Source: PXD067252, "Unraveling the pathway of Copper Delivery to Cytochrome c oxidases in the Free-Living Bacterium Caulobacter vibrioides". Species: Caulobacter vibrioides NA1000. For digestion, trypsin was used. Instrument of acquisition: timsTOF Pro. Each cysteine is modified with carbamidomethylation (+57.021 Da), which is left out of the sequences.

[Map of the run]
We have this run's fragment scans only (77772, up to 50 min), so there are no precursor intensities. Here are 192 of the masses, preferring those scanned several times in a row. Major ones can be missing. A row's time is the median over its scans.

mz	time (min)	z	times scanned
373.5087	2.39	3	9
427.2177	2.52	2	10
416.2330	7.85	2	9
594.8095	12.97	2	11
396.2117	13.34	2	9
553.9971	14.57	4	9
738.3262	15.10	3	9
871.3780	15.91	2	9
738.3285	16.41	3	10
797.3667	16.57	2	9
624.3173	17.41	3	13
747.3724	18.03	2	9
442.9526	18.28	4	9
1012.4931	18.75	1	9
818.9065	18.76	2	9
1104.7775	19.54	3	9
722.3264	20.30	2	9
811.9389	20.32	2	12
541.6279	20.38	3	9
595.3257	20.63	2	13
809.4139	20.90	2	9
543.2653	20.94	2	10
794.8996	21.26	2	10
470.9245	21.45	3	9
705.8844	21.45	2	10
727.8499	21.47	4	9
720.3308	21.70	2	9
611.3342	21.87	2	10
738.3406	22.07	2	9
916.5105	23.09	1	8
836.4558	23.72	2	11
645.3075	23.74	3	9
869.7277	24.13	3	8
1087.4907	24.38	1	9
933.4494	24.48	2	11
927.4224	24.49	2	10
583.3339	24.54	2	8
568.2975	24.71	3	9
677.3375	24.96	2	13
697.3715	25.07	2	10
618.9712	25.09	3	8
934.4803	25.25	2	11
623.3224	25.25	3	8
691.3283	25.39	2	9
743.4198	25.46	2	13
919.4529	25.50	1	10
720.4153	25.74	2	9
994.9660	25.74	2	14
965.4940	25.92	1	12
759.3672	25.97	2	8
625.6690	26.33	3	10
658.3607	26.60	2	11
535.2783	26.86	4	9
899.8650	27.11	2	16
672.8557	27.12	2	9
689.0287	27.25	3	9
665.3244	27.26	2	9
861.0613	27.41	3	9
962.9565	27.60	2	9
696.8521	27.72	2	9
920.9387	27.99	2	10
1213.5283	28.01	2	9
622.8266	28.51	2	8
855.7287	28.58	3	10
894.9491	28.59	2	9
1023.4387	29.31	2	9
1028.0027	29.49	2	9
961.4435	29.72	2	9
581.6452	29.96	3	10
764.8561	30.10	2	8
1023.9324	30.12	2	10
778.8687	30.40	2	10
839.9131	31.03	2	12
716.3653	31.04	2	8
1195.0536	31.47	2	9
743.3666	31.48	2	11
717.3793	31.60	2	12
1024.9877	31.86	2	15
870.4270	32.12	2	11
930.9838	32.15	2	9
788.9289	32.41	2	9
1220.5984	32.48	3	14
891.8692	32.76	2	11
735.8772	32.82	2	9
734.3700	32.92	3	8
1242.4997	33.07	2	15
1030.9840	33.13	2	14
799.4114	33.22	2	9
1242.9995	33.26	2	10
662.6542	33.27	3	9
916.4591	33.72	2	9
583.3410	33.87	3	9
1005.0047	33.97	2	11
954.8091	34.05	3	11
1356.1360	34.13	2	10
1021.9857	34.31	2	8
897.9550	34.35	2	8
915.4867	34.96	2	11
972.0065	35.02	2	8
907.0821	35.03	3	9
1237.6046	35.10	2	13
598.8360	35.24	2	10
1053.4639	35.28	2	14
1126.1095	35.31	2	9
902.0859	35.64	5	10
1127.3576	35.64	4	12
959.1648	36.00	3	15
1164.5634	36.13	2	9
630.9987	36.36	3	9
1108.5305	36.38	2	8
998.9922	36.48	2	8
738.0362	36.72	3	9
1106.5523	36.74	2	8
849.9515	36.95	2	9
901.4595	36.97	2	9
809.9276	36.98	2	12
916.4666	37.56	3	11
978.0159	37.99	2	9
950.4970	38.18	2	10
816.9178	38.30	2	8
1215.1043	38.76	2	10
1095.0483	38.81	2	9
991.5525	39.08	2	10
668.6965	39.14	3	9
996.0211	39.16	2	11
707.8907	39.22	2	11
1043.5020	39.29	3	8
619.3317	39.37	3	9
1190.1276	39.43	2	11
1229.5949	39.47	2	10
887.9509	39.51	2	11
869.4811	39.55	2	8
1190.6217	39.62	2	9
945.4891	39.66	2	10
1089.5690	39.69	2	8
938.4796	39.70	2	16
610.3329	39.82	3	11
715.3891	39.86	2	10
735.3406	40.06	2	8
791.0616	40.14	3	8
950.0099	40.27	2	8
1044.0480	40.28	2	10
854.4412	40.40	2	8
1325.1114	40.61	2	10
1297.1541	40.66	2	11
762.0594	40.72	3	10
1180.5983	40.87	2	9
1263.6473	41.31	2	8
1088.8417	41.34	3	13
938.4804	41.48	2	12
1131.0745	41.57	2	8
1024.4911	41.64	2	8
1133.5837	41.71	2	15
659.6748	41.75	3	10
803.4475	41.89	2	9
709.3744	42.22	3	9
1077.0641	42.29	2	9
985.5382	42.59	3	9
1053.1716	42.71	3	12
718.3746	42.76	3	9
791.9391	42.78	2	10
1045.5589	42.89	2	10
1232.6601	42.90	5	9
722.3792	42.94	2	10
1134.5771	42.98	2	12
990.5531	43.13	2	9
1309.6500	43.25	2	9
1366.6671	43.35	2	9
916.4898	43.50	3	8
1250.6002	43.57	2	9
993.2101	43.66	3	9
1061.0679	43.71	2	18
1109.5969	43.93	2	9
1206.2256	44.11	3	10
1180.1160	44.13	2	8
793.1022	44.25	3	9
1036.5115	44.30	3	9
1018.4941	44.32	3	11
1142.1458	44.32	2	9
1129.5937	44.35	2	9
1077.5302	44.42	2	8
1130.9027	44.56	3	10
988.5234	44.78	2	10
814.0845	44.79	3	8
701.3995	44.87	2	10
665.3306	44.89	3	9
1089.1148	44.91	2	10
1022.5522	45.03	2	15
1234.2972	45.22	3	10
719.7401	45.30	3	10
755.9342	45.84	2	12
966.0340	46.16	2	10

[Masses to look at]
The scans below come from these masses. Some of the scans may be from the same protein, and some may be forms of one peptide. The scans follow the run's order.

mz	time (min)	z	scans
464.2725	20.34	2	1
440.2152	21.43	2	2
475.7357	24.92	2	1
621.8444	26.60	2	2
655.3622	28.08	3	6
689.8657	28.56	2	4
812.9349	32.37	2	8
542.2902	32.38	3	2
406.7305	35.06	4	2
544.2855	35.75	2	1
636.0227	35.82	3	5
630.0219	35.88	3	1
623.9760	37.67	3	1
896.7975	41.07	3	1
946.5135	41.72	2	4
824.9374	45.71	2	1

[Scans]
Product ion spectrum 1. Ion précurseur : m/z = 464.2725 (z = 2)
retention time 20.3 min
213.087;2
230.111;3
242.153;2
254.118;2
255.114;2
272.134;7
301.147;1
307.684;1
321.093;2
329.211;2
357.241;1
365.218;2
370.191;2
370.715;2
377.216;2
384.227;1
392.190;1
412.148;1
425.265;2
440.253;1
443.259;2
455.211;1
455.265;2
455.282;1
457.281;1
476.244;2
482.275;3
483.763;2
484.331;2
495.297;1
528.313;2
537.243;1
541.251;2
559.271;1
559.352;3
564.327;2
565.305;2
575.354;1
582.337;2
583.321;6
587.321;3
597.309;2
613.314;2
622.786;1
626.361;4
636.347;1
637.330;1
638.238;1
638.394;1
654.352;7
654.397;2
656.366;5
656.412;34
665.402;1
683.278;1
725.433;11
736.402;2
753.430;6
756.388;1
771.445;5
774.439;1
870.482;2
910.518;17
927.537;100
Interpretation: RDPLTAVR
Reliability: 99%
From: Transglutaminase-like enzyme (CCNA_01672, A0A0H3C8M8)
Peak labels:
213.087;2 "unknown"
230.111;3 "unknown"
242.153;2 "unknown"
254.118;2 "unknown"
255.114;2 "unknown"
272.134;7 "b2"
301.147;1 "unknown"
307.684;1 "unknown"
321.093;2 "unknown"
329.211;2 "unknown"
357.241;1 "unknown"
365.218;2 "unknown"
370.191;2 "unknown"
370.715;2 "unknown"
377.216;2 "b7++"
384.227;1 "unknown"
392.190;1 "unknown"
412.148;1 "unknown"
425.265;2 "unknown"
440.253;1 "unknown"
443.259;2 "unknown"
455.211;1 "unknown"
455.265;2 "p-H2O++"
455.282;1 "unknown"
457.281;1 "unknown"
476.244;2 "unknown"
482.275;3 "b4"
483.763;2 "unknown"
484.331;2 "unknown"
495.297;1 "unknown"
528.313;2 "unknown"
537.243;1 "unknown"
541.251;2 "unknown"
559.271;1 "unknown"
559.352;3 "y5"
564.327;2 "unknown"
565.305;2 "b5-H2O"
575.354;1 "unknown"
582.337;2 "unknown"
583.321;6 "b5"
587.321;3 "unknown"
597.309;2 "unknown"
613.314;2 "unknown"
622.786;1 "unknown"
626.361;4 "a6"
636.347;1 "b6-H2O"
637.330;1 "b6-NH3"
638.238;1 "unknown"
638.394;1 "y6-H2O"
654.352;7 "b6"
654.397;2 "unknown"
656.366;5 "unknown"
656.412;34 "y6"
665.402;1 "unknown"
683.278;1 "unknown"
725.433;11 "a7"
736.402;2 "b7-NH3"
753.430;6 "b7"
756.388;1 "unknown"
771.445;5 "y7"
774.439;1 "unknown"
870.482;2 "unknown"
910.518;17 "unknown"
927.537;100 "p"

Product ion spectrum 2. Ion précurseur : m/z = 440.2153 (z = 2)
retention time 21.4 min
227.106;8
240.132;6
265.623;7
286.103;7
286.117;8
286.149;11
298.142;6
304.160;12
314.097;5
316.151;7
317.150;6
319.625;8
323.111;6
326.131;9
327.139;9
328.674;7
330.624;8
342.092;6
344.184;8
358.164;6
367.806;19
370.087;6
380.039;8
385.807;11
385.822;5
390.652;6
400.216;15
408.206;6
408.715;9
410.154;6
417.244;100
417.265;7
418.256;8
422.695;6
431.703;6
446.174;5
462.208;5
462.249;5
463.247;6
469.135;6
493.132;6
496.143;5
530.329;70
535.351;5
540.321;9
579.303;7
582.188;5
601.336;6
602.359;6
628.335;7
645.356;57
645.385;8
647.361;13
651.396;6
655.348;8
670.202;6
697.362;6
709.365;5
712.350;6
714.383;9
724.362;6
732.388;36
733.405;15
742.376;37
Interpretation: M[Oxidation]SDILER
Reliability: 99%
From: Acyl carrier protein (acpP, B8GVP4)
Peak labels:
227.106;8 "unknown"
240.132;6 "unknown"
265.623;7 "unknown"
286.103;7 "b3-CH4SO"
286.117;8 "unknown"
286.149;11 "y2-H2O"
298.142;6 "unknown"
304.160;12 "y2"
314.097;5 "unknown"
316.151;7 "internal SDI"
317.150;6 "unknown"
319.625;8 "unknown"
323.111;6 "unknown"
326.131;9 "unknown"
327.139;9 "unknown"
328.674;7 "unknown"
330.624;8 "unknown"
342.092;6 "unknown"
344.184;8 "unknown"
358.164;6 "unknown"
367.806;19 "unknown"
370.087;6 "unknown"
380.039;8 "unknown"
385.807;11 "unknown"
385.822;5 "unknown"
390.652;6 "unknown"
400.216;15 "y3-NH3"
408.206;6 "unknown"
408.715;9 "unknown"
410.154;6 "unknown"
417.244;100 "y3"
417.265;7 "unknown"
418.256;8 "unknown"
422.695;6 "unknown"
431.703;6 "p-NH3++"
446.174;5 "unknown"
462.208;5 "unknown"
462.249;5 "unknown"
463.247;6 "unknown"
469.135;6 "unknown"
493.132;6 "unknown"
496.143;5 "unknown"
530.329;70 "y4"
535.351;5 "unknown"
540.321;9 "unknown"
579.303;7 "unknown"
582.188;5 "unknown"
601.336;6 "unknown"
602.359;6 "unknown"
628.335;7 "y5-NH3"
645.356;57 "y5"
645.385;8 "unknown"
647.361;13 "unknown"
651.396;6 "unknown"
655.348;8 "unknown"
670.202;6 "unknown"
697.362;6 "unknown"
709.365;5 "unknown"
712.350;6 "unknown"
714.383;9 "y6-H2O"
724.362;6 "unknown"
732.388;36 "y6"
733.405;15 "unknown"
742.376;37 "unknown"

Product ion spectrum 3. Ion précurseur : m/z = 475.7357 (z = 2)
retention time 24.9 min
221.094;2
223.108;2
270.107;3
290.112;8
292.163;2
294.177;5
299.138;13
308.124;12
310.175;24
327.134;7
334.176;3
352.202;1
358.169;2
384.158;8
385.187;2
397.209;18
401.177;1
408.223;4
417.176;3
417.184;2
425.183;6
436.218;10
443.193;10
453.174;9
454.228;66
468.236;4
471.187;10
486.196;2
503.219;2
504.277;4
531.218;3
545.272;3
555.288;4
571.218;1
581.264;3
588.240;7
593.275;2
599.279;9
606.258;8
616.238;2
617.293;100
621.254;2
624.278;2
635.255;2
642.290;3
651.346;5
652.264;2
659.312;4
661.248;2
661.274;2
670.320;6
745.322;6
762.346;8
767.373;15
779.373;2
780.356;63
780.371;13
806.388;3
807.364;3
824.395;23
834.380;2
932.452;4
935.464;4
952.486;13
Interpretation: GLYYGSYK
Reliability: 99%
From: Cytochrome b (CCNA_00506, A0A0H3C607)
Peak labels:
221.094;2 "internal YG"
223.108;2 "unknown"
270.107;3 "unknown"
290.112;8 "internal YGS-H2O"
292.163;2 "unknown"
294.177;5 "unknown"
299.138;13 "internal YY-CO"
308.124;12 "internal YGS"
310.175;24 "y2"
327.134;7 "internal YY"
334.176;3 "b3"
352.202;1 "unknown"
358.169;2 "unknown"
384.158;8 "internal YYG"
385.187;2 "unknown"
397.209;18 "y3"
401.177;1 "unknown"
408.223;4 "unknown"
417.176;3 "unknown"
417.184;2 "unknown"
425.183;6 "unknown"
436.218;10 "y4-H2O"
443.193;10 "unknown"
453.174;9 "unknown"
454.228;66 "y4"
468.236;4 "unknown"
471.187;10 "internal YYGS"
486.196;2 "unknown"
503.219;2 "unknown"
504.277;4 "unknown"
531.218;3 "unknown"
545.272;3 "unknown"
555.288;4 "unknown"
571.218;1 "unknown"
581.264;3 "unknown"
588.240;7 "unknown"
593.275;2 "unknown"
599.279;9 "y5-H2O"
606.258;8 "unknown"
616.238;2 "unknown"
617.293;100 "y5"
621.254;2 "unknown"
624.278;2 "unknown"
635.255;2 "unknown"
642.290;3 "unknown"
651.346;5 "unknown"
652.264;2 "unknown"
659.312;4 "unknown"
661.248;2 "unknown"
661.274;2 "unknown"
670.320;6 "unknown"
745.322;6 "unknown"
762.346;8 "y6-H2O"
767.373;15 "unknown"
779.373;2 "unknown"
780.356;63 "y6"
780.371;13 "unknown"
806.388;3 "unknown"
807.364;3 "unknown"
824.395;23 "unknown"
834.380;2 "unknown"
932.452;4 "unknown"
935.464;4 "unknown"
952.486;13 "unknown"

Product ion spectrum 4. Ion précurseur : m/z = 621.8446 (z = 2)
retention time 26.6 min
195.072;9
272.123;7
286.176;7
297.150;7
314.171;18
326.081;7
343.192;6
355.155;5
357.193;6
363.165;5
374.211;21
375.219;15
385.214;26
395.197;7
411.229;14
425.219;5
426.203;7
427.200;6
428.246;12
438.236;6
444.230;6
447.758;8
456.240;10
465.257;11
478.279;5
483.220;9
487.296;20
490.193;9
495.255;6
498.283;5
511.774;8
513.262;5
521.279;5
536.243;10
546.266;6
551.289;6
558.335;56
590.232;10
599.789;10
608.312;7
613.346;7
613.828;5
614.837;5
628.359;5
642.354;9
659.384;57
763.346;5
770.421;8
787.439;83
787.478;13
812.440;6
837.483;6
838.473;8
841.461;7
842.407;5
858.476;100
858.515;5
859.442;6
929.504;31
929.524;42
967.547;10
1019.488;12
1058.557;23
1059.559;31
Interpretation: ALEAAQTALAQR
Reliability: 99%
From: phosphoenolpyruvate--protein phosphotransferase (CCNA_00571, A0A0H3C647)
Peak labels:
195.072;9 "unknown"
272.123;7 "internal EAA"
286.176;7 "a3"
297.150;7 "unknown"
314.171;18 "b3"
326.081;7 "unknown"
343.192;6 "unknown"
355.155;5 "unknown"
357.193;6 "y3-NH3"
363.165;5 "unknown"
374.211;21 "y3"
375.219;15 "unknown"
385.214;26 "b4"
395.197;7 "unknown"
411.229;14 "unknown"
425.219;5 "unknown"
426.203;7 "unknown"
427.200;6 "unknown"
428.246;12 "a5"
438.236;6 "b5-H2O"
444.230;6 "unknown"
447.758;8 "unknown"
456.240;10 "b5"
465.257;11 "y9++"
478.279;5 "unknown"
483.220;9 "unknown"
487.296;20 "y4"
490.193;9 "unknown"
495.255;6 "unknown"
498.283;5 "unknown"
511.774;8 "unknown"
513.262;5 "unknown"
521.279;5 "y10-NH3++"
536.243;10 "unknown"
546.266;6 "unknown"
551.289;6 "unknown"
558.335;56 "y5"
590.232;10 "unknown"
599.789;10 "unknown"
608.312;7 "unknown"
613.346;7 "unknown"
613.828;5 "unknown"
614.837;5 "unknown"
628.359;5 "unknown"
642.354;9 "y6-NH3"
659.384;57 "y6"
763.346;5 "unknown"
770.421;8 "y7-NH3"
787.439;83 "y7"
787.478;13 "unknown"
812.440;6 "unknown"
837.483;6 "unknown"
838.473;8 "unknown"
841.461;7 "y8-NH3"
842.407;5 "unknown"
858.476;100 "y8"
858.515;5 "unknown"
859.442;6 "unknown"
929.504;31 "unknown"
929.524;42 "y9"
967.547;10 "unknown"
1019.488;12 "unknown"
1058.557;23 "y10"
1059.559;31 "unknown"

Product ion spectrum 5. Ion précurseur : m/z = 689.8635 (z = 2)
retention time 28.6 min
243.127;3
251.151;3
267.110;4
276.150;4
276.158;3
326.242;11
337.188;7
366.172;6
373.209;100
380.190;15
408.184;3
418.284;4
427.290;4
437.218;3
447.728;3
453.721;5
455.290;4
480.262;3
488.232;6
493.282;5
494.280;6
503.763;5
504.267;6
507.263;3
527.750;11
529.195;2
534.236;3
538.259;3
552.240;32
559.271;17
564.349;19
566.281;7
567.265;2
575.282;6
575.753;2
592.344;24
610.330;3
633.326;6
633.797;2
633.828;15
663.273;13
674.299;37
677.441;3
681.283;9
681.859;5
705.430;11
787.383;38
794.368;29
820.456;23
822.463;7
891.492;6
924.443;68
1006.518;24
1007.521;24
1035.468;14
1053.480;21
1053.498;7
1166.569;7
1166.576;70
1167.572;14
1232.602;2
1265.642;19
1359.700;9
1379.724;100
Interpretation: IVIEHLDADPEK
Reliability: 99%
From: Acyl carrier protein (acpP, B8GVP4)
Peak labels:
243.127;3 "unknown"
251.151;3 "internal HL"
267.110;4 "internal EH"
276.150;4 "unknown"
276.158;3 "y2"
326.242;11 "b3"
337.188;7 "unknown"
366.172;6 "unknown"
373.209;100 "y3"
380.190;15 "internal IEH"
408.184;3 "unknown"
418.284;4 "unknown"
427.290;4 "a4"
437.218;3 "unknown"
447.728;3 "unknown"
453.721;5 "y8-H2O++"
455.290;4 "b4"
480.262;3 "unknown"
488.232;6 "y4"
493.282;5 "unknown"
494.280;6 "unknown"
503.763;5 "b9++"
504.267;6 "unknown"
507.263;3 "unknown"
527.750;11 "unknown"
529.195;2 "unknown"
534.236;3 "unknown"
538.259;3 "unknown"
552.240;32 "unknown"
559.271;17 "y5"
564.349;19 "a5"
566.281;7 "unknown"
567.265;2 "unknown"
575.282;6 "y10-NH3++"
575.753;2 "unknown"
592.344;24 "b5"
610.330;3 "unknown"
633.326;6 "y11++"
633.797;2 "unknown"
633.828;15 "unknown"
663.273;13 "unknown"
674.299;37 "y6"
677.441;3 "unknown"
681.283;9 "unknown"
681.859;5 "unknown"
705.430;11 "b6"
787.383;38 "y7"
794.368;29 "unknown"
820.456;23 "b7"
822.463;7 "unknown"
891.492;6 "b8"
924.443;68 "y8"
1006.518;24 "b9"
1007.521;24 "b9 iso1"
1035.468;14 "y9-H2O"
1053.480;21 "y9"
1053.498;7 "unknown"
1166.569;7 "y10"
1166.576;70 "unknown"
1167.572;14 "unknown"
1232.602;2 "b11"
1265.642;19 "y11"
1359.700;9 "unknown"
1379.724;100 "unknown"

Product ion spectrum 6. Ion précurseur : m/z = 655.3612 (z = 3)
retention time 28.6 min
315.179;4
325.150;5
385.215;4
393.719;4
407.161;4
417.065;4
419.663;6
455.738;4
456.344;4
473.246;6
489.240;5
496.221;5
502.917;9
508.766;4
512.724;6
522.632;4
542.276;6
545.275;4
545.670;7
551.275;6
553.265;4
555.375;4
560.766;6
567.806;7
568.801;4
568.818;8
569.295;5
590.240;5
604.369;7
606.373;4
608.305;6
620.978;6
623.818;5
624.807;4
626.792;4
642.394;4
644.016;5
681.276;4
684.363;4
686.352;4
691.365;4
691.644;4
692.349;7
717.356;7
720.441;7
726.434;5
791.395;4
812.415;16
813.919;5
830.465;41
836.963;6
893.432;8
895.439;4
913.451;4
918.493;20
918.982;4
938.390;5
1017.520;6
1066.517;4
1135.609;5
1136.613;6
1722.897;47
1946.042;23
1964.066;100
Interpretation: KIVIEHLDADPEKVTEK
Reliability: 99%
From: Acyl carrier protein (acpP, B8GVP4)
Peak labels:
315.179;4 "unknown"
325.150;5 "unknown"
385.215;4 "unknown"
393.719;4 "unknown"
407.161;4 "unknown"
417.065;4 "unknown"
419.663;6 "unknown"
455.738;4 "unknown"
456.344;4 "unknown"
473.246;6 "y8++"
489.240;5 "unknown"
496.221;5 "unknown"
502.917;9 "unknown"
508.766;4 "y9++"
512.724;6 "unknown"
522.632;4 "unknown"
542.276;6 "unknown"
545.275;4 "unknown"
545.670;7 "unknown"
551.275;6 "unknown"
553.265;4 "unknown"
555.375;4 "unknown"
560.766;6 "unknown"
567.806;7 "b10++"
568.801;4 "unknown"
568.818;8 "unknown"
569.295;5 "unknown"
590.240;5 "unknown"
604.369;7 "y5"
606.373;4 "unknown"
608.305;6 "unknown"
620.978;6 "unknown"
623.818;5 "unknown"
624.807;4 "unknown"
626.792;4 "unknown"
642.394;4 "unknown"
644.016;5 "unknown"
681.276;4 "unknown"
684.363;4 "unknown"
686.352;4 "unknown"
691.365;4 "unknown"
691.644;4 "unknown"
692.349;7 "unknown"
717.356;7 "unknown"
720.441;7 "b6"
726.434;5 "unknown"
791.395;4 "unknown"
812.415;16 "y14++"
813.919;5 "unknown"
830.465;41 "y7"
836.963;6 "unknown"
893.432;8 "unknown"
895.439;4 "unknown"
913.451;4 "unknown"
918.493;20 "y16++"
918.982;4 "unknown"
938.390;5 "unknown"
1017.520;6 "unknown"
1066.517;4 "unknown"
1135.609;5 "unknown"
1136.613;6 "unknown"
1722.897;47 "y15"
1946.042;23 "unknown"
1964.066;100 "p"

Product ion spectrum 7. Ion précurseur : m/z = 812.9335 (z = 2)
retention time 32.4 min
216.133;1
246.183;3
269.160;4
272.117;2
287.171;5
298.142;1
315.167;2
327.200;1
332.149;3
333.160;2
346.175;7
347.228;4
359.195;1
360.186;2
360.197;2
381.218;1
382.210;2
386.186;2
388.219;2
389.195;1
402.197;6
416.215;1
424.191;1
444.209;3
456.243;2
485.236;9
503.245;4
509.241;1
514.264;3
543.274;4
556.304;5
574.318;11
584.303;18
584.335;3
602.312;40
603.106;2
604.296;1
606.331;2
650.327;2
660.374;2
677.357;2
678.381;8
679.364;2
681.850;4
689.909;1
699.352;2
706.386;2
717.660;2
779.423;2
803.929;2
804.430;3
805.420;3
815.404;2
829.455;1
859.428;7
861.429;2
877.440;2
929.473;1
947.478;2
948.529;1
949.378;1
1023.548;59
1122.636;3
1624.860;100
Interpretation: SKADTVPFTPYATVK
Reliability: 99%
From: Cytochrome b (CCNA_00506, A0A0H3C607)
Peak labels:
216.133;1 "b2"
246.183;3 "y2"
269.160;4 "b3-H2O"
272.117;2 "unknown"
287.171;5 "b3"
298.142;1 "unknown"
315.167;2 "internal KAD"
327.200;1 "unknown"
332.149;3 "unknown"
333.160;2 "unknown"
346.175;7 "internal PFT"
347.228;4 "y3"
359.195;1 "unknown"
360.186;2 "unknown"
360.197;2 "unknown"
381.218;1 "unknown"
382.210;2 "unknown"
386.186;2 "unknown"
388.219;2 "unknown"
389.195;1 "unknown"
402.197;6 "b4"
416.215;1 "internal KADT"
424.191;1 "unknown"
444.209;3 "unknown"
456.243;2 "unknown"
485.236;9 "b5-H2O"
503.245;4 "b5"
509.241;1 "internal FTPY"
514.264;3 "unknown"
543.274;4 "unknown"
556.304;5 "unknown"
574.318;11 "a6"
584.303;18 "b6-H2O"
584.335;3 "unknown"
602.312;40 "b6"
603.106;2 "unknown"
604.296;1 "b11++"
606.331;2 "unknown"
650.327;2 "unknown"
660.374;2 "y6-H2O"
677.357;2 "unknown"
678.381;8 "y6"
679.364;2 "unknown"
681.850;4 "unknown"
689.909;1 "unknown"
699.352;2 "unknown"
706.386;2 "unknown"
717.660;2 "unknown"
779.423;2 "y7"
803.929;2 "p-H2O++"
804.430;3 "p-H2O++ iso1"
805.420;3 "unknown"
815.404;2 "unknown"
829.455;1 "unknown"
859.428;7 "unknown"
861.429;2 "unknown"
877.440;2 "unknown"
929.473;1 "b9-H2O"
947.478;2 "b9"
948.529;1 "unknown"
949.378;1 "unknown"
1023.548;59 "y9"
1122.636;3 "unknown"
1624.860;100 "p"

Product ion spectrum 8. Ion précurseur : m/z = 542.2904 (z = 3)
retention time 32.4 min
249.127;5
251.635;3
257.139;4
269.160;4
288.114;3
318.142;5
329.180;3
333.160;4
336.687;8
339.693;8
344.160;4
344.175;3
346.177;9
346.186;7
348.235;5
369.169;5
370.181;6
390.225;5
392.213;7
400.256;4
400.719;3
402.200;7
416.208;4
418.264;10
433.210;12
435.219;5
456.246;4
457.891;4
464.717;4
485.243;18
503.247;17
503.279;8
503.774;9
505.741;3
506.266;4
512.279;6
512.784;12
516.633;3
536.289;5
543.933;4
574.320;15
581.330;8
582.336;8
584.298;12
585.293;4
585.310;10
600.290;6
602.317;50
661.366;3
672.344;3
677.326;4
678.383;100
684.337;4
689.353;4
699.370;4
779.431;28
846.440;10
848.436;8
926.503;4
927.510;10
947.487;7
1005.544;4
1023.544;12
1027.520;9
The same neutral mass as scan 7, in a different charge state and at about the same time. The peaks in common include scan 7's b4, b5, b6, b9, y6, y7 and y9.
Interpretation: SKADTVPFTPYATVK
Reliability: 99%
From: Cytochrome b (CCNA_00506, A0A0H3C607)
Peak labels:
249.127;5 "unknown"
251.635;3 "unknown"
257.139;4 "unknown"
269.160;4 "b3-H2O"
288.114;3 "unknown"
318.142;5 "unknown"
329.180;3 "unknown"
333.160;4 "unknown"
336.687;8 "unknown"
339.693;8 "y6++"
344.160;4 "unknown"
344.175;3 "unknown"
346.177;9 "internal PFT"
346.186;7 "unknown"
348.235;5 "unknown"
369.169;5 "unknown"
370.181;6 "unknown"
390.225;5 "y7++"
392.213;7 "unknown"
400.256;4 "y4-H2O"
400.719;3 "unknown"
402.200;7 "b4"
416.208;4 "unknown"
418.264;10 "y4"
433.210;12 "internal TPYA"
435.219;5 "unknown"
456.246;4 "unknown"
457.891;4 "unknown"
464.717;4 "unknown"
485.243;18 "b5-H2O"
503.247;17 "b5"
503.279;8 "y9-H2O++"
503.774;9 "y9-NH3++"
505.741;3 "unknown"
506.266;4 "unknown"
512.279;6 "y9++"
512.784;12 "unknown"
516.633;3 "unknown"
536.289;5 "p-H2O+++"
543.933;4 "unknown"
574.320;15 "a6"
581.330;8 "y5"
582.336;8 "unknown"
584.298;12 "b6-H2O"
585.293;4 "b6-NH3"
585.310;10 "unknown"
600.290;6 "unknown"
602.317;50 "b6"
661.366;3 "y6-NH3"
672.344;3 "unknown"
677.326;4 "internal PFTPYA"
678.383;100 "y6"
684.337;4 "unknown"
689.353;4 "unknown"
699.370;4 "b7"
779.431;28 "y7"
846.440;10 "b8"
848.436;8 "unknown"
926.503;4 "y8"
927.510;10 "unknown"
947.487;7 "b9"
1005.544;4 "y9-H2O"
1023.544;12 "y9"
1027.520;9 "b10-NH3"

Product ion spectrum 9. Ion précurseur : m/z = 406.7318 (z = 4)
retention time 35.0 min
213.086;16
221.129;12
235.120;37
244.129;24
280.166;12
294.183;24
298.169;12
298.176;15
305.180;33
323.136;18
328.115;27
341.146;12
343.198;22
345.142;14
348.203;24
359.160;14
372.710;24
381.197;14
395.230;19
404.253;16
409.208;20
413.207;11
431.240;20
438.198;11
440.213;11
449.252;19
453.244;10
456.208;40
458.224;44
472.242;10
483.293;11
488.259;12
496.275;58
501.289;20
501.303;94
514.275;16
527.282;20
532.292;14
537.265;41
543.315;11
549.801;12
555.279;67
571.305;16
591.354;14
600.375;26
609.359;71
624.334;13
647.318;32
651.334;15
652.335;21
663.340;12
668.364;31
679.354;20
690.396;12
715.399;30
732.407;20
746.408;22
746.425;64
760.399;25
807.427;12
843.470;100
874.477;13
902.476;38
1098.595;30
Interpretation: LPDDKVIPHLTTFK
Reliability: 99%
From: Cytochrome b (CCNA_00506, A0A0H3C607)
Peak labels:
213.086;16 "unknown"
221.129;12 "unknown"
235.120;37 "unknown"
244.129;24 "unknown"
280.166;12 "unknown"
294.183;24 "y2"
298.169;12 "unknown"
298.176;15 "a3"
305.180;33 "y5++"
323.136;18 "unknown"
328.115;27 "internal PDD"
341.146;12 "unknown"
343.198;22 "internal DKV"
345.142;14 "unknown"
348.203;24 "internal IPH"
359.160;14 "unknown"
372.710;24 "unknown"
381.197;14 "unknown"
395.230;19 "y3"
404.253;16 "unknown"
409.208;20 "unknown"
413.207;11 "unknown"
431.240;20 "b8-NH3++"
438.198;11 "unknown"
440.213;11 "unknown"
449.252;19 "internal PHLT"
453.244;10 "internal HLTT"
456.208;40 "internal PDDK"
458.224;44 "internal DDKV"
472.242;10 "unknown"
483.293;11 "unknown"
488.259;12 "unknown"
496.275;58 "y4"
501.289;20 "unknown"
501.303;94 "unknown"
514.275;16 "unknown"
527.282;20 "unknown"
532.292;14 "unknown"
537.265;41 "unknown"
543.315;11 "unknown"
549.801;12 "unknown"
555.279;67 "internal PDDKV"
571.305;16 "unknown"
591.354;14 "y5-H2O"
600.375;26 "unknown"
609.359;71 "y5"
624.334;13 "unknown"
647.318;32 "unknown"
651.334;15 "b6-NH3"
652.335;21 "unknown"
663.340;12 "unknown"
668.364;31 "b6"
679.354;20 "unknown"
690.396;12 "unknown"
715.399;30 "unknown"
732.407;20 "unknown"
746.408;22 "unknown"
746.425;64 "y6"
760.399;25 "unknown"
807.427;12 "unknown"
843.470;100 "y7"
874.477;13 "unknown"
902.476;38 "unknown"
1098.595;30 "unknown"

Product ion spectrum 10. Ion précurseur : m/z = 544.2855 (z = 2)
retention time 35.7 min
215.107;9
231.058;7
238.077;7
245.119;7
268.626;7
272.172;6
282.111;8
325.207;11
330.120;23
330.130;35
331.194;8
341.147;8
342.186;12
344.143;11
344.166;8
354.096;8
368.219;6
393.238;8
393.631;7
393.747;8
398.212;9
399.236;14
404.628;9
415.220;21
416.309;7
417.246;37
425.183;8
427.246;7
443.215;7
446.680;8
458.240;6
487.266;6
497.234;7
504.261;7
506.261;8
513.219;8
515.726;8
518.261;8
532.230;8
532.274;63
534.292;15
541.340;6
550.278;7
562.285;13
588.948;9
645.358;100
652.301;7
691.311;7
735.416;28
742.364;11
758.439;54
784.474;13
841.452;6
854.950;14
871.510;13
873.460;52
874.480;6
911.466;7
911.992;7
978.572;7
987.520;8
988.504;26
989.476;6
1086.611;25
Interpretation: VDDLIDLER
Reliability: 99%
From: phosphoenolpyruvate--protein phosphotransferase (CCNA_00571, A0A0H3C647)
Peak labels:
215.107;9 "unknown"
231.058;7 "unknown"
238.077;7 "unknown"
245.119;7 "unknown"
268.626;7 "unknown"
272.172;6 "unknown"
282.111;8 "unknown"
325.207;11 "unknown"
330.120;23 "unknown"
330.130;35 "b3"
331.194;8 "unknown"
341.147;8 "unknown"
342.186;12 "unknown"
344.143;11 "internal DDL"
344.166;8 "unknown"
354.096;8 "unknown"
368.219;6 "unknown"
393.238;8 "unknown"
393.631;7 "unknown"
393.747;8 "unknown"
398.212;9 "unknown"
399.236;14 "y3-H2O"
404.628;9 "unknown"
415.220;21 "a4"
416.309;7 "unknown"
417.246;37 "y3"
425.183;8 "unknown"
427.246;7 "unknown"
443.215;7 "b4"
446.680;8 "unknown"
458.240;6 "unknown"
487.266;6 "unknown"
497.234;7 "unknown"
504.261;7 "unknown"
506.261;8 "unknown"
513.219;8 "unknown"
515.726;8 "unknown"
518.261;8 "unknown"
532.230;8 "unknown"
532.274;63 "y4"
534.292;15 "unknown"
541.340;6 "unknown"
550.278;7 "unknown"
562.285;13 "unknown"
588.948;9 "unknown"
645.358;100 "y5"
652.301;7 "unknown"
691.311;7 "unknown"
735.416;28 "unknown"
742.364;11 "unknown"
758.439;54 "y6"
784.474;13 "unknown"
841.452;6 "unknown"
854.950;14 "unknown"
871.510;13 "unknown"
873.460;52 "y7"
874.480;6 "unknown"
911.466;7 "unknown"
911.992;7 "unknown"
978.572;7 "unknown"
987.520;8 "unknown"
988.504;26 "y8"
989.476;6 "unknown"
1086.611;25 "unknown"

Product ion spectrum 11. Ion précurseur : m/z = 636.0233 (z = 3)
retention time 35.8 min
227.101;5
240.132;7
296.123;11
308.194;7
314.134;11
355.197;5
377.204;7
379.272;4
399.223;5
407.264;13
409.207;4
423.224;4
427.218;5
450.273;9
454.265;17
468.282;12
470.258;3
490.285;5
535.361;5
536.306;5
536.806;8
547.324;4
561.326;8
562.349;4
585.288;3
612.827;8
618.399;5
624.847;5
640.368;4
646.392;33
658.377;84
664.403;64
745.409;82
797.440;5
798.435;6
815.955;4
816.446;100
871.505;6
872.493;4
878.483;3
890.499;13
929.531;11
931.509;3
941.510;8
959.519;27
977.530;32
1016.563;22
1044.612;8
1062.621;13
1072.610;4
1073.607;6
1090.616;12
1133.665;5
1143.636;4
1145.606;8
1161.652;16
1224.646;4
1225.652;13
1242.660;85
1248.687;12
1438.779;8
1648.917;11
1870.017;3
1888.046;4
Interpretation: EKPLPVPESIASPALTEK
Reliability: 99%
From: Cytochrome b (CCNA_00506, A0A0H3C607)
Peak labels:
227.101;5 "internal PE"
240.132;7 "b2-H2O"
296.123;11 "internal PES-H2O"
308.194;7 "unknown"
314.134;11 "internal PES"
355.197;5 "b3"
377.204;7 "y3"
379.272;4 "unknown"
399.223;5 "unknown"
407.264;13 "internal PLPV"
409.207;4 "unknown"
423.224;4 "internal PVPE"
427.218;5 "internal PESI"
450.273;9 "b4-H2O"
454.265;17 "unknown"
468.282;12 "b4"
470.258;3 "unknown"
490.285;5 "y4"
535.361;5 "unknown"
536.306;5 "unknown"
536.806;8 "b10-H2O++"
547.324;4 "b5-H2O"
561.326;8 "y5"
562.349;4 "unknown"
585.288;3 "internal PESIAS"
612.827;8 "y12-H2O++"
618.399;5 "unknown"
624.847;5 "b12++"
640.368;4 "y6-H2O"
646.392;33 "b6-H2O"
658.377;84 "y6"
664.403;64 "b6"
745.409;82 "y7"
797.440;5 "unknown"
798.435;6 "y8-H2O"
815.955;4 "b16++"
816.446;100 "y8"
871.505;6 "unknown"
872.493;4 "b8-H2O"
878.483;3 "unknown"
890.499;13 "b8"
929.531;11 "y9"
931.509;3 "unknown"
941.510;8 "unknown"
959.519;27 "b9-H2O"
977.530;32 "b9"
1016.563;22 "y10"
1044.612;8 "unknown"
1062.621;13 "a10"
1072.610;4 "b10-H2O"
1073.607;6 "unknown"
1090.616;12 "b10"
1133.665;5 "a11"
1143.636;4 "b11-H2O"
1145.606;8 "y11"
1161.652;16 "b11"
1224.646;4 "y12-H2O"
1225.652;13 "unknown"
1242.660;85 "y12"
1248.687;12 "b12"
1438.779;8 "y14"
1648.917;11 "y16"
1870.017;3 "unknown"
1888.046;4 "unknown"

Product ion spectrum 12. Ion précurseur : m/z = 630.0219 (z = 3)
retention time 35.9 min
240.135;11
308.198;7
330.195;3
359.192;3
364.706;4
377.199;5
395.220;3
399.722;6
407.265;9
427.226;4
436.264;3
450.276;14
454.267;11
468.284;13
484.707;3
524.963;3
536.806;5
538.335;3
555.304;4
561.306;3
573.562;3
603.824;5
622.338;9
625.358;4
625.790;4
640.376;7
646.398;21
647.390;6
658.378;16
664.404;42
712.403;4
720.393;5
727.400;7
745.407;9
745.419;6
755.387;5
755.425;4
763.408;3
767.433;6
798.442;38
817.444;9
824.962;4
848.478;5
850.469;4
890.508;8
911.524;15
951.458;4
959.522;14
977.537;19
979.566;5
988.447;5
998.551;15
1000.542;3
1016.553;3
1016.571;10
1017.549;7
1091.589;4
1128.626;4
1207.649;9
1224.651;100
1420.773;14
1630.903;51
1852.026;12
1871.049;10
Compared with scan 11, the neutral mass is about 18.00 Da lighter. The peaks in common include that scan's b4, b6, b8, b9, y3 and y6. Shifted by that mass: that scan's y7 to 727.400, y8 to 798.442, y9 to 911.524, y10 to 998.551, y12 to 1224.651.
Interpretation: EKPLPVPESIAS[Dehydrated]PALTEK
Reliability: 70%
From: Cytochrome b (CCNA_00506, A0A0H3C607), if the peptide is right
Peak labels:
240.135;11 "b2-H2O"
308.198;7 "internal PLP"
330.195;3 "unknown"
359.192;3 "y3-H2O"
364.706;4 "unknown"
377.199;5 "y3"
395.220;3 "unknown"
399.722;6 "y8++"
407.265;9 "internal PLPV"
427.226;4 "unknown"
436.264;3 "unknown"
450.276;14 "b4-H2O"
454.267;11 "unknown"
468.284;13 "b4"
484.707;3 "unknown"
524.963;3 "unknown"
536.806;5 "b10-H2O++"
538.335;3 "unknown"
555.304;4 "y11-H2O++"
561.306;3 "unknown"
573.562;3 "unknown"
603.824;5 "y12-H2O++"
622.338;9 "unknown"
625.358;4 "unknown"
625.790;4 "unknown"
640.376;7 "y6-H2O"
646.398;21 "b6-H2O"
647.390;6 "unknown"
658.378;16 "y6"
664.404;42 "b6"
712.403;4 "unknown"
720.393;5 "unknown"
727.400;7 "y7"
745.407;9 "unknown"
745.419;6 "unknown"
755.387;5 "unknown"
755.425;4 "unknown"
763.408;3 "unknown"
767.433;6 "y15++"
798.442;38 "y8"
817.444;9 "unknown"
824.962;4 "unknown"
848.478;5 "unknown"
850.469;4 "unknown"
890.508;8 "b8"
911.524;15 "y9"
951.458;4 "unknown"
959.522;14 "b9-H2O"
977.537;19 "b9"
979.566;5 "unknown"
988.447;5 "unknown"
998.551;15 "y10"
1000.542;3 "unknown"
1016.553;3 "unknown"
1016.571;10 "unknown"
1017.549;7 "unknown"
1091.589;4 "unknown"
1128.626;4 "unknown"
1207.649;9 "unknown"
1224.651;100 "y12"
1420.773;14 "y14"
1630.903;51 "y16"
1852.026;12 "unknown"
1871.049;10 "unknown"

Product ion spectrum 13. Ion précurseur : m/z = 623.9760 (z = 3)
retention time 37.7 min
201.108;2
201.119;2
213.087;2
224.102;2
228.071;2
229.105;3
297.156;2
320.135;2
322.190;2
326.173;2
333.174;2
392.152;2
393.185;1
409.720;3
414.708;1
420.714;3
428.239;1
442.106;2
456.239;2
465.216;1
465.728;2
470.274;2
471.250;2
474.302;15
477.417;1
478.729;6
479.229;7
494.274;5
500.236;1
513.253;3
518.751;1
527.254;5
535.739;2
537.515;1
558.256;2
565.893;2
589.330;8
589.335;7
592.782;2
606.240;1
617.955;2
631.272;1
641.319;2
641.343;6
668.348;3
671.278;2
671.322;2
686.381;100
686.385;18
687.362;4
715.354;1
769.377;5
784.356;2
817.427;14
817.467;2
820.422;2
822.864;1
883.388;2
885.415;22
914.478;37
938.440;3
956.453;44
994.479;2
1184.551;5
Interpretation: TAIHAFEDAPMPDLVSR
Reliability: 99%
From: Cyclopropane fatty acid synthase-like protein (CCNA_02684, A0A0H3CCT6)
Peak labels:
201.108;2 "unknown"
201.119;2 "unknown"
213.087;2 "internal PD"
224.102;2 "unknown"
228.071;2 "unknown"
229.105;3 "unknown"
297.156;2 "unknown"
320.135;2 "unknown"
322.190;2 "internal AIH"
326.173;2 "internal PDL"
333.174;2 "unknown"
392.152;2 "unknown"
393.185;1 "unknown"
409.720;3 "unknown"
414.708;1 "unknown"
420.714;3 "unknown"
428.239;1 "unknown"
442.106;2 "unknown"
456.239;2 "unknown"
465.216;1 "unknown"
465.728;2 "unknown"
470.274;2 "unknown"
471.250;2 "unknown"
474.302;15 "y4"
477.417;1 "unknown"
478.729;6 "b9++"
479.229;7 "unknown"
494.274;5 "b5"
500.236;1 "unknown"
513.253;3 "unknown"
518.751;1 "unknown"
527.254;5 "b10++"
535.739;2 "unknown"
537.515;1 "unknown"
558.256;2 "unknown"
565.893;2 "unknown"
589.330;8 "y5"
589.335;7 "unknown"
592.782;2 "b11++"
606.240;1 "unknown"
617.955;2 "unknown"
631.272;1 "unknown"
641.319;2 "unknown"
641.343;6 "b6"
668.348;3 "unknown"
671.278;2 "unknown"
671.322;2 "unknown"
686.381;100 "y6"
686.385;18 "unknown"
687.362;4 "unknown"
715.354;1 "y13-H2O++"
769.377;5 "unknown"
784.356;2 "unknown"
817.427;14 "y7"
817.467;2 "unknown"
820.422;2 "unknown"
822.864;1 "unknown"
883.388;2 "unknown"
885.415;22 "b8"
914.478;37 "y8"
938.440;3 "b9-H2O"
956.453;44 "b9"
994.479;2 "unknown"
1184.551;5 "b11"

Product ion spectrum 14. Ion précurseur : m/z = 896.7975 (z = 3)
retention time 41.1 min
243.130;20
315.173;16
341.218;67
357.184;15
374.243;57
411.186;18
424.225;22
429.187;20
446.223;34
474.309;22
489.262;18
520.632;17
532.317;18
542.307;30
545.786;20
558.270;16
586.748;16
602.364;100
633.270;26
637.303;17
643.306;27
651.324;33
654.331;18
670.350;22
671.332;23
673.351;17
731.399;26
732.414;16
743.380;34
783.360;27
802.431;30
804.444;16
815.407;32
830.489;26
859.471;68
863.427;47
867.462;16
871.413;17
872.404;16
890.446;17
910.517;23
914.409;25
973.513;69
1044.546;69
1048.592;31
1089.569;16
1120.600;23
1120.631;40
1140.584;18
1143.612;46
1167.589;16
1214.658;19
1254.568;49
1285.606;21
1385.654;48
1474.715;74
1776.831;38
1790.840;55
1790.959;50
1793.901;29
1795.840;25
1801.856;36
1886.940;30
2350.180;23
Interpretation: IEVFANTGSVADAQAAVANGAEGSGLLR
Reliability: 90%
From: phosphoenolpyruvate--protein phosphotransferase (CCNA_00571, A0A0H3C647)
Peak labels:
243.130;20 "b2"
315.173;16 "unknown"
341.218;67 "unknown"
357.184;15 "unknown"
374.243;57 "unknown"
411.186;18 "unknown"
424.225;22 "unknown"
429.187;20 "unknown"
446.223;34 "unknown"
474.309;22 "unknown"
489.262;18 "b4"
520.632;17 "unknown"
532.317;18 "unknown"
542.307;30 "b5-H2O"
545.786;20 "unknown"
558.270;16 "unknown"
586.748;16 "unknown"
602.364;100 "y6"
633.270;26 "unknown"
637.303;17 "unknown"
643.306;27 "unknown"
651.324;33 "unknown"
654.331;18 "unknown"
670.350;22 "unknown"
671.332;23 "unknown"
673.351;17 "unknown"
731.399;26 "y7"
732.414;16 "unknown"
743.380;34 "unknown"
783.360;27 "unknown"
802.431;30 "y8"
804.444;16 "unknown"
815.407;32 "b8-NH3"
830.489;26 "unknown"
859.471;68 "y9"
863.427;47 "unknown"
867.462;16 "unknown"
871.413;17 "unknown"
872.404;16 "unknown"
890.446;17 "unknown"
910.517;23 "unknown"
914.409;25 "unknown"
973.513;69 "y10"
1044.546;69 "y11"
1048.592;31 "unknown"
1089.569;16 "b11"
1120.600;23 "unknown"
1120.631;40 "unknown"
1140.584;18 "unknown"
1143.612;46 "y12"
1167.589;16 "unknown"
1214.658;19 "y13"
1254.568;49 "unknown"
1285.606;21 "unknown"
1385.654;48 "b14-H2O"
1474.715;74 "b15"
1776.831;38 "unknown"
1790.840;55 "unknown"
1790.959;50 "unknown"
1793.901;29 "unknown"
1795.840;25 "unknown"
1801.856;36 "unknown"
1886.940;30 "b20"
2350.180;23 "unknown"

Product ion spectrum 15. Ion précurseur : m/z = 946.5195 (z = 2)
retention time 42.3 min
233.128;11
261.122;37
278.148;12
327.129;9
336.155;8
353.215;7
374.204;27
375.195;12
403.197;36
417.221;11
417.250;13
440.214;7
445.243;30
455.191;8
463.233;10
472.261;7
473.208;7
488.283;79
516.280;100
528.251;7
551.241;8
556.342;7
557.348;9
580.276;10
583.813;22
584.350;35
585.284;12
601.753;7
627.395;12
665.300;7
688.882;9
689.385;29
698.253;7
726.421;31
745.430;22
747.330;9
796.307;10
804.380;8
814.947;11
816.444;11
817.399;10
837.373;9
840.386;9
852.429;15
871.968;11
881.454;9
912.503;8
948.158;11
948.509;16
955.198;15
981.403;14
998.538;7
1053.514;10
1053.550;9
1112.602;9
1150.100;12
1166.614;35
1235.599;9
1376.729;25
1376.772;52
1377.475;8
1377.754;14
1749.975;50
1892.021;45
Interpretation: AAPYLPIPAEENPALGLR
Reliability: 90%
From: phosphoenolpyruvate--protein phosphotransferase (CCNA_00571, A0A0H3C647)
Peak labels:
233.128;11 "unknown"
261.122;37 "unknown"
278.148;12 "unknown"
327.129;9 "unknown"
336.155;8 "unknown"
353.215;7 "unknown"
374.204;27 "unknown"
375.195;12 "unknown"
403.197;36 "b4"
417.221;11 "unknown"
417.250;13 "unknown"
440.214;7 "unknown"
445.243;30 "internal APYL"
455.191;8 "unknown"
463.233;10 "unknown"
472.261;7 "unknown"
473.208;7 "unknown"
488.283;79 "unknown"
516.280;100 "b5"
528.251;7 "unknown"
551.241;8 "unknown"
556.342;7 "unknown"
557.348;9 "unknown"
580.276;10 "unknown"
583.813;22 "y11++"
584.350;35 "internal PYLPI"
585.284;12 "unknown"
601.753;7 "unknown"
627.395;12 "unknown"
665.300;7 "unknown"
688.882;9 "y13++"
689.385;29 "unknown"
698.253;7 "unknown"
726.421;31 "b7"
745.430;22 "y14++"
747.330;9 "unknown"
796.307;10 "unknown"
804.380;8 "unknown"
814.947;11 "unknown"
816.444;11 "unknown"
817.399;10 "unknown"
837.373;9 "unknown"
840.386;9 "unknown"
852.429;15 "unknown"
871.968;11 "unknown"
881.454;9 "unknown"
912.503;8 "unknown"
948.158;11 "unknown"
948.509;16 "unknown"
955.198;15 "unknown"
981.403;14 "unknown"
998.538;7 "y9"
1053.514;10 "unknown"
1053.550;9 "unknown"
1112.602;9 "unknown"
1150.100;12 "unknown"
1166.614;35 "y11"
1235.599;9 "unknown"
1376.729;25 "unknown"
1376.772;52 "y13"
1377.475;8 "unknown"
1377.754;14 "unknown"
1749.975;50 "y16"
1892.021;45 "unknown"

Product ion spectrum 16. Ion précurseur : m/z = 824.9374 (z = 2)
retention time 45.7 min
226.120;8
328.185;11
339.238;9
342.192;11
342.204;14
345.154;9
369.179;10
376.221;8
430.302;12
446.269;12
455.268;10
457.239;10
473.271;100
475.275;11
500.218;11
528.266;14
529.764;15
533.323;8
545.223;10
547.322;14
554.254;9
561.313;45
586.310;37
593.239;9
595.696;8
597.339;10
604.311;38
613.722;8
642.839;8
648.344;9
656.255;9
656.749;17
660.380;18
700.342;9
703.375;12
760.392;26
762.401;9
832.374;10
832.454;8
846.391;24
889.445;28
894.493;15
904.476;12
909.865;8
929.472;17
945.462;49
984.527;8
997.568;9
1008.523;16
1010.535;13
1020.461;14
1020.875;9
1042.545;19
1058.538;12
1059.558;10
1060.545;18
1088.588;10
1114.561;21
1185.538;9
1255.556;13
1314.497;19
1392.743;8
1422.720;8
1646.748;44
Interpretation: LIDADLNSFVWLSR
Reliability: 90%
From: Cytochrome b (CCNA_00506, A0A0H3C607)
Peak labels:
226.120;8 "unknown"
328.185;11 "unknown"
339.238;9 "unknown"
342.192;11 "unknown"
342.204;14 "b3"
345.154;9 "unknown"
369.179;10 "unknown"
376.221;8 "unknown"
430.302;12 "unknown"
446.269;12 "unknown"
455.268;10 "unknown"
457.239;10 "unknown"
473.271;100 "unknown"
475.275;11 "unknown"
500.218;11 "unknown"
528.266;14 "b5"
529.764;15 "unknown"
533.323;8 "unknown"
545.223;10 "unknown"
547.322;14 "unknown"
554.254;9 "unknown"
561.313;45 "y4"
586.310;37 "unknown"
593.239;9 "unknown"
595.696;8 "unknown"
597.339;10 "unknown"
604.311;38 "unknown"
613.722;8 "unknown"
642.839;8 "unknown"
648.344;9 "unknown"
656.255;9 "unknown"
656.749;17 "unknown"
660.380;18 "y5"
700.342;9 "unknown"
703.375;12 "unknown"
760.392;26 "unknown"
762.401;9 "unknown"
832.374;10 "unknown"
832.454;8 "unknown"
846.391;24 "unknown"
889.445;28 "unknown"
894.493;15 "y7"
904.476;12 "unknown"
909.865;8 "unknown"
929.472;17 "unknown"
945.462;49 "unknown"
984.527;8 "unknown"
997.568;9 "unknown"
1008.523;16 "y8"
1010.535;13 "unknown"
1020.461;14 "unknown"
1020.875;9 "unknown"
1042.545;19 "unknown"
1058.538;12 "unknown"
1059.558;10 "unknown"
1060.545;18 "unknown"
1088.588;10 "unknown"
1114.561;21 "unknown"
1185.538;9 "unknown"
1255.556;13 "unknown"
1314.497;19 "unknown"
1392.743;8 "unknown"
1422.720;8 "y12"
1646.748;44 "unknown"

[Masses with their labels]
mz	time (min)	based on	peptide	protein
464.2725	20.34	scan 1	RDPLTAVR	Transglutaminase-like enzyme (A0A0H3C8M8)
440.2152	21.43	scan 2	M[Oxidation]SDILER	acpP
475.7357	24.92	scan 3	GLYYGSYK	Cytochrome b (A0A0H3C607)
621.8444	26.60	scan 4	ALEAAQTALAQR	phosphoenolpyruvate--protein phosphotransferase (A0A0H3C647)
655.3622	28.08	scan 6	KIVIEHLDADPEKVTEK	acpP
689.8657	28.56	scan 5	IVIEHLDADPEK	acpP
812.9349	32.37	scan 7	SKADTVPFTPYATVK	Cytochrome b (A0A0H3C607)
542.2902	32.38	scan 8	SKADTVPFTPYATVK	Cytochrome b (A0A0H3C607)
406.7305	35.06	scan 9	LPDDKVIPHLTTFK	Cytochrome b (A0A0H3C607)
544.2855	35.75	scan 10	VDDLIDLER	phosphoenolpyruvate--protein phosphotransferase (A0A0H3C647)
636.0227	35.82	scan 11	EKPLPVPESIASPALTEK	Cytochrome b (A0A0H3C607)
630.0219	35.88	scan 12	EKPLPVPESIAS[Dehydrated]PALTEK (uncertain)	Cytochrome b (A0A0H3C607), if the peptide is right
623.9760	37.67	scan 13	TAIHAFEDAPMPDLVSR	Cyclopropane fatty acid synthase-like protein (A0A0H3CCT6)
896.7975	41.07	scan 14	IEVFANTGSVADAQAAVANGAEGSGLLR	phosphoenolpyruvate--protein phosphotransferase (A0A0H3C647)
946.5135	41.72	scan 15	AAPYLPIPAEENPALGLR	phosphoenolpyruvate--protein phosphotransferase (A0A0H3C647)
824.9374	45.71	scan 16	LIDADLNSFVWLSR	Cytochrome b (A0A0H3C607)

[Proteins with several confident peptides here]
- Scans 2, 5 and 6: 3 peptides of Acyl carrier protein (acpP, B8GVP4). These scans cover residues 1-7 and 10-26 of its 78 residues.
- Scans 3, 7, 8, 9, 11 and 16: 5 peptides of Cytochrome b (CCNA_00506, A0A0H3C607). These scans cover residues 114-121, 230-244, 359-386 and 407-424 of its 426 residues. Scan 12 may belong here too.
- Scans 4, 10, 14 and 15: 4 peptides of phosphoenolpyruvate--protein phosphotransferase (CCNA_00571, A0A0H3C647). These scans cover residues 433-441, 540-551, 574-601 and 646-663 of its 878 residues.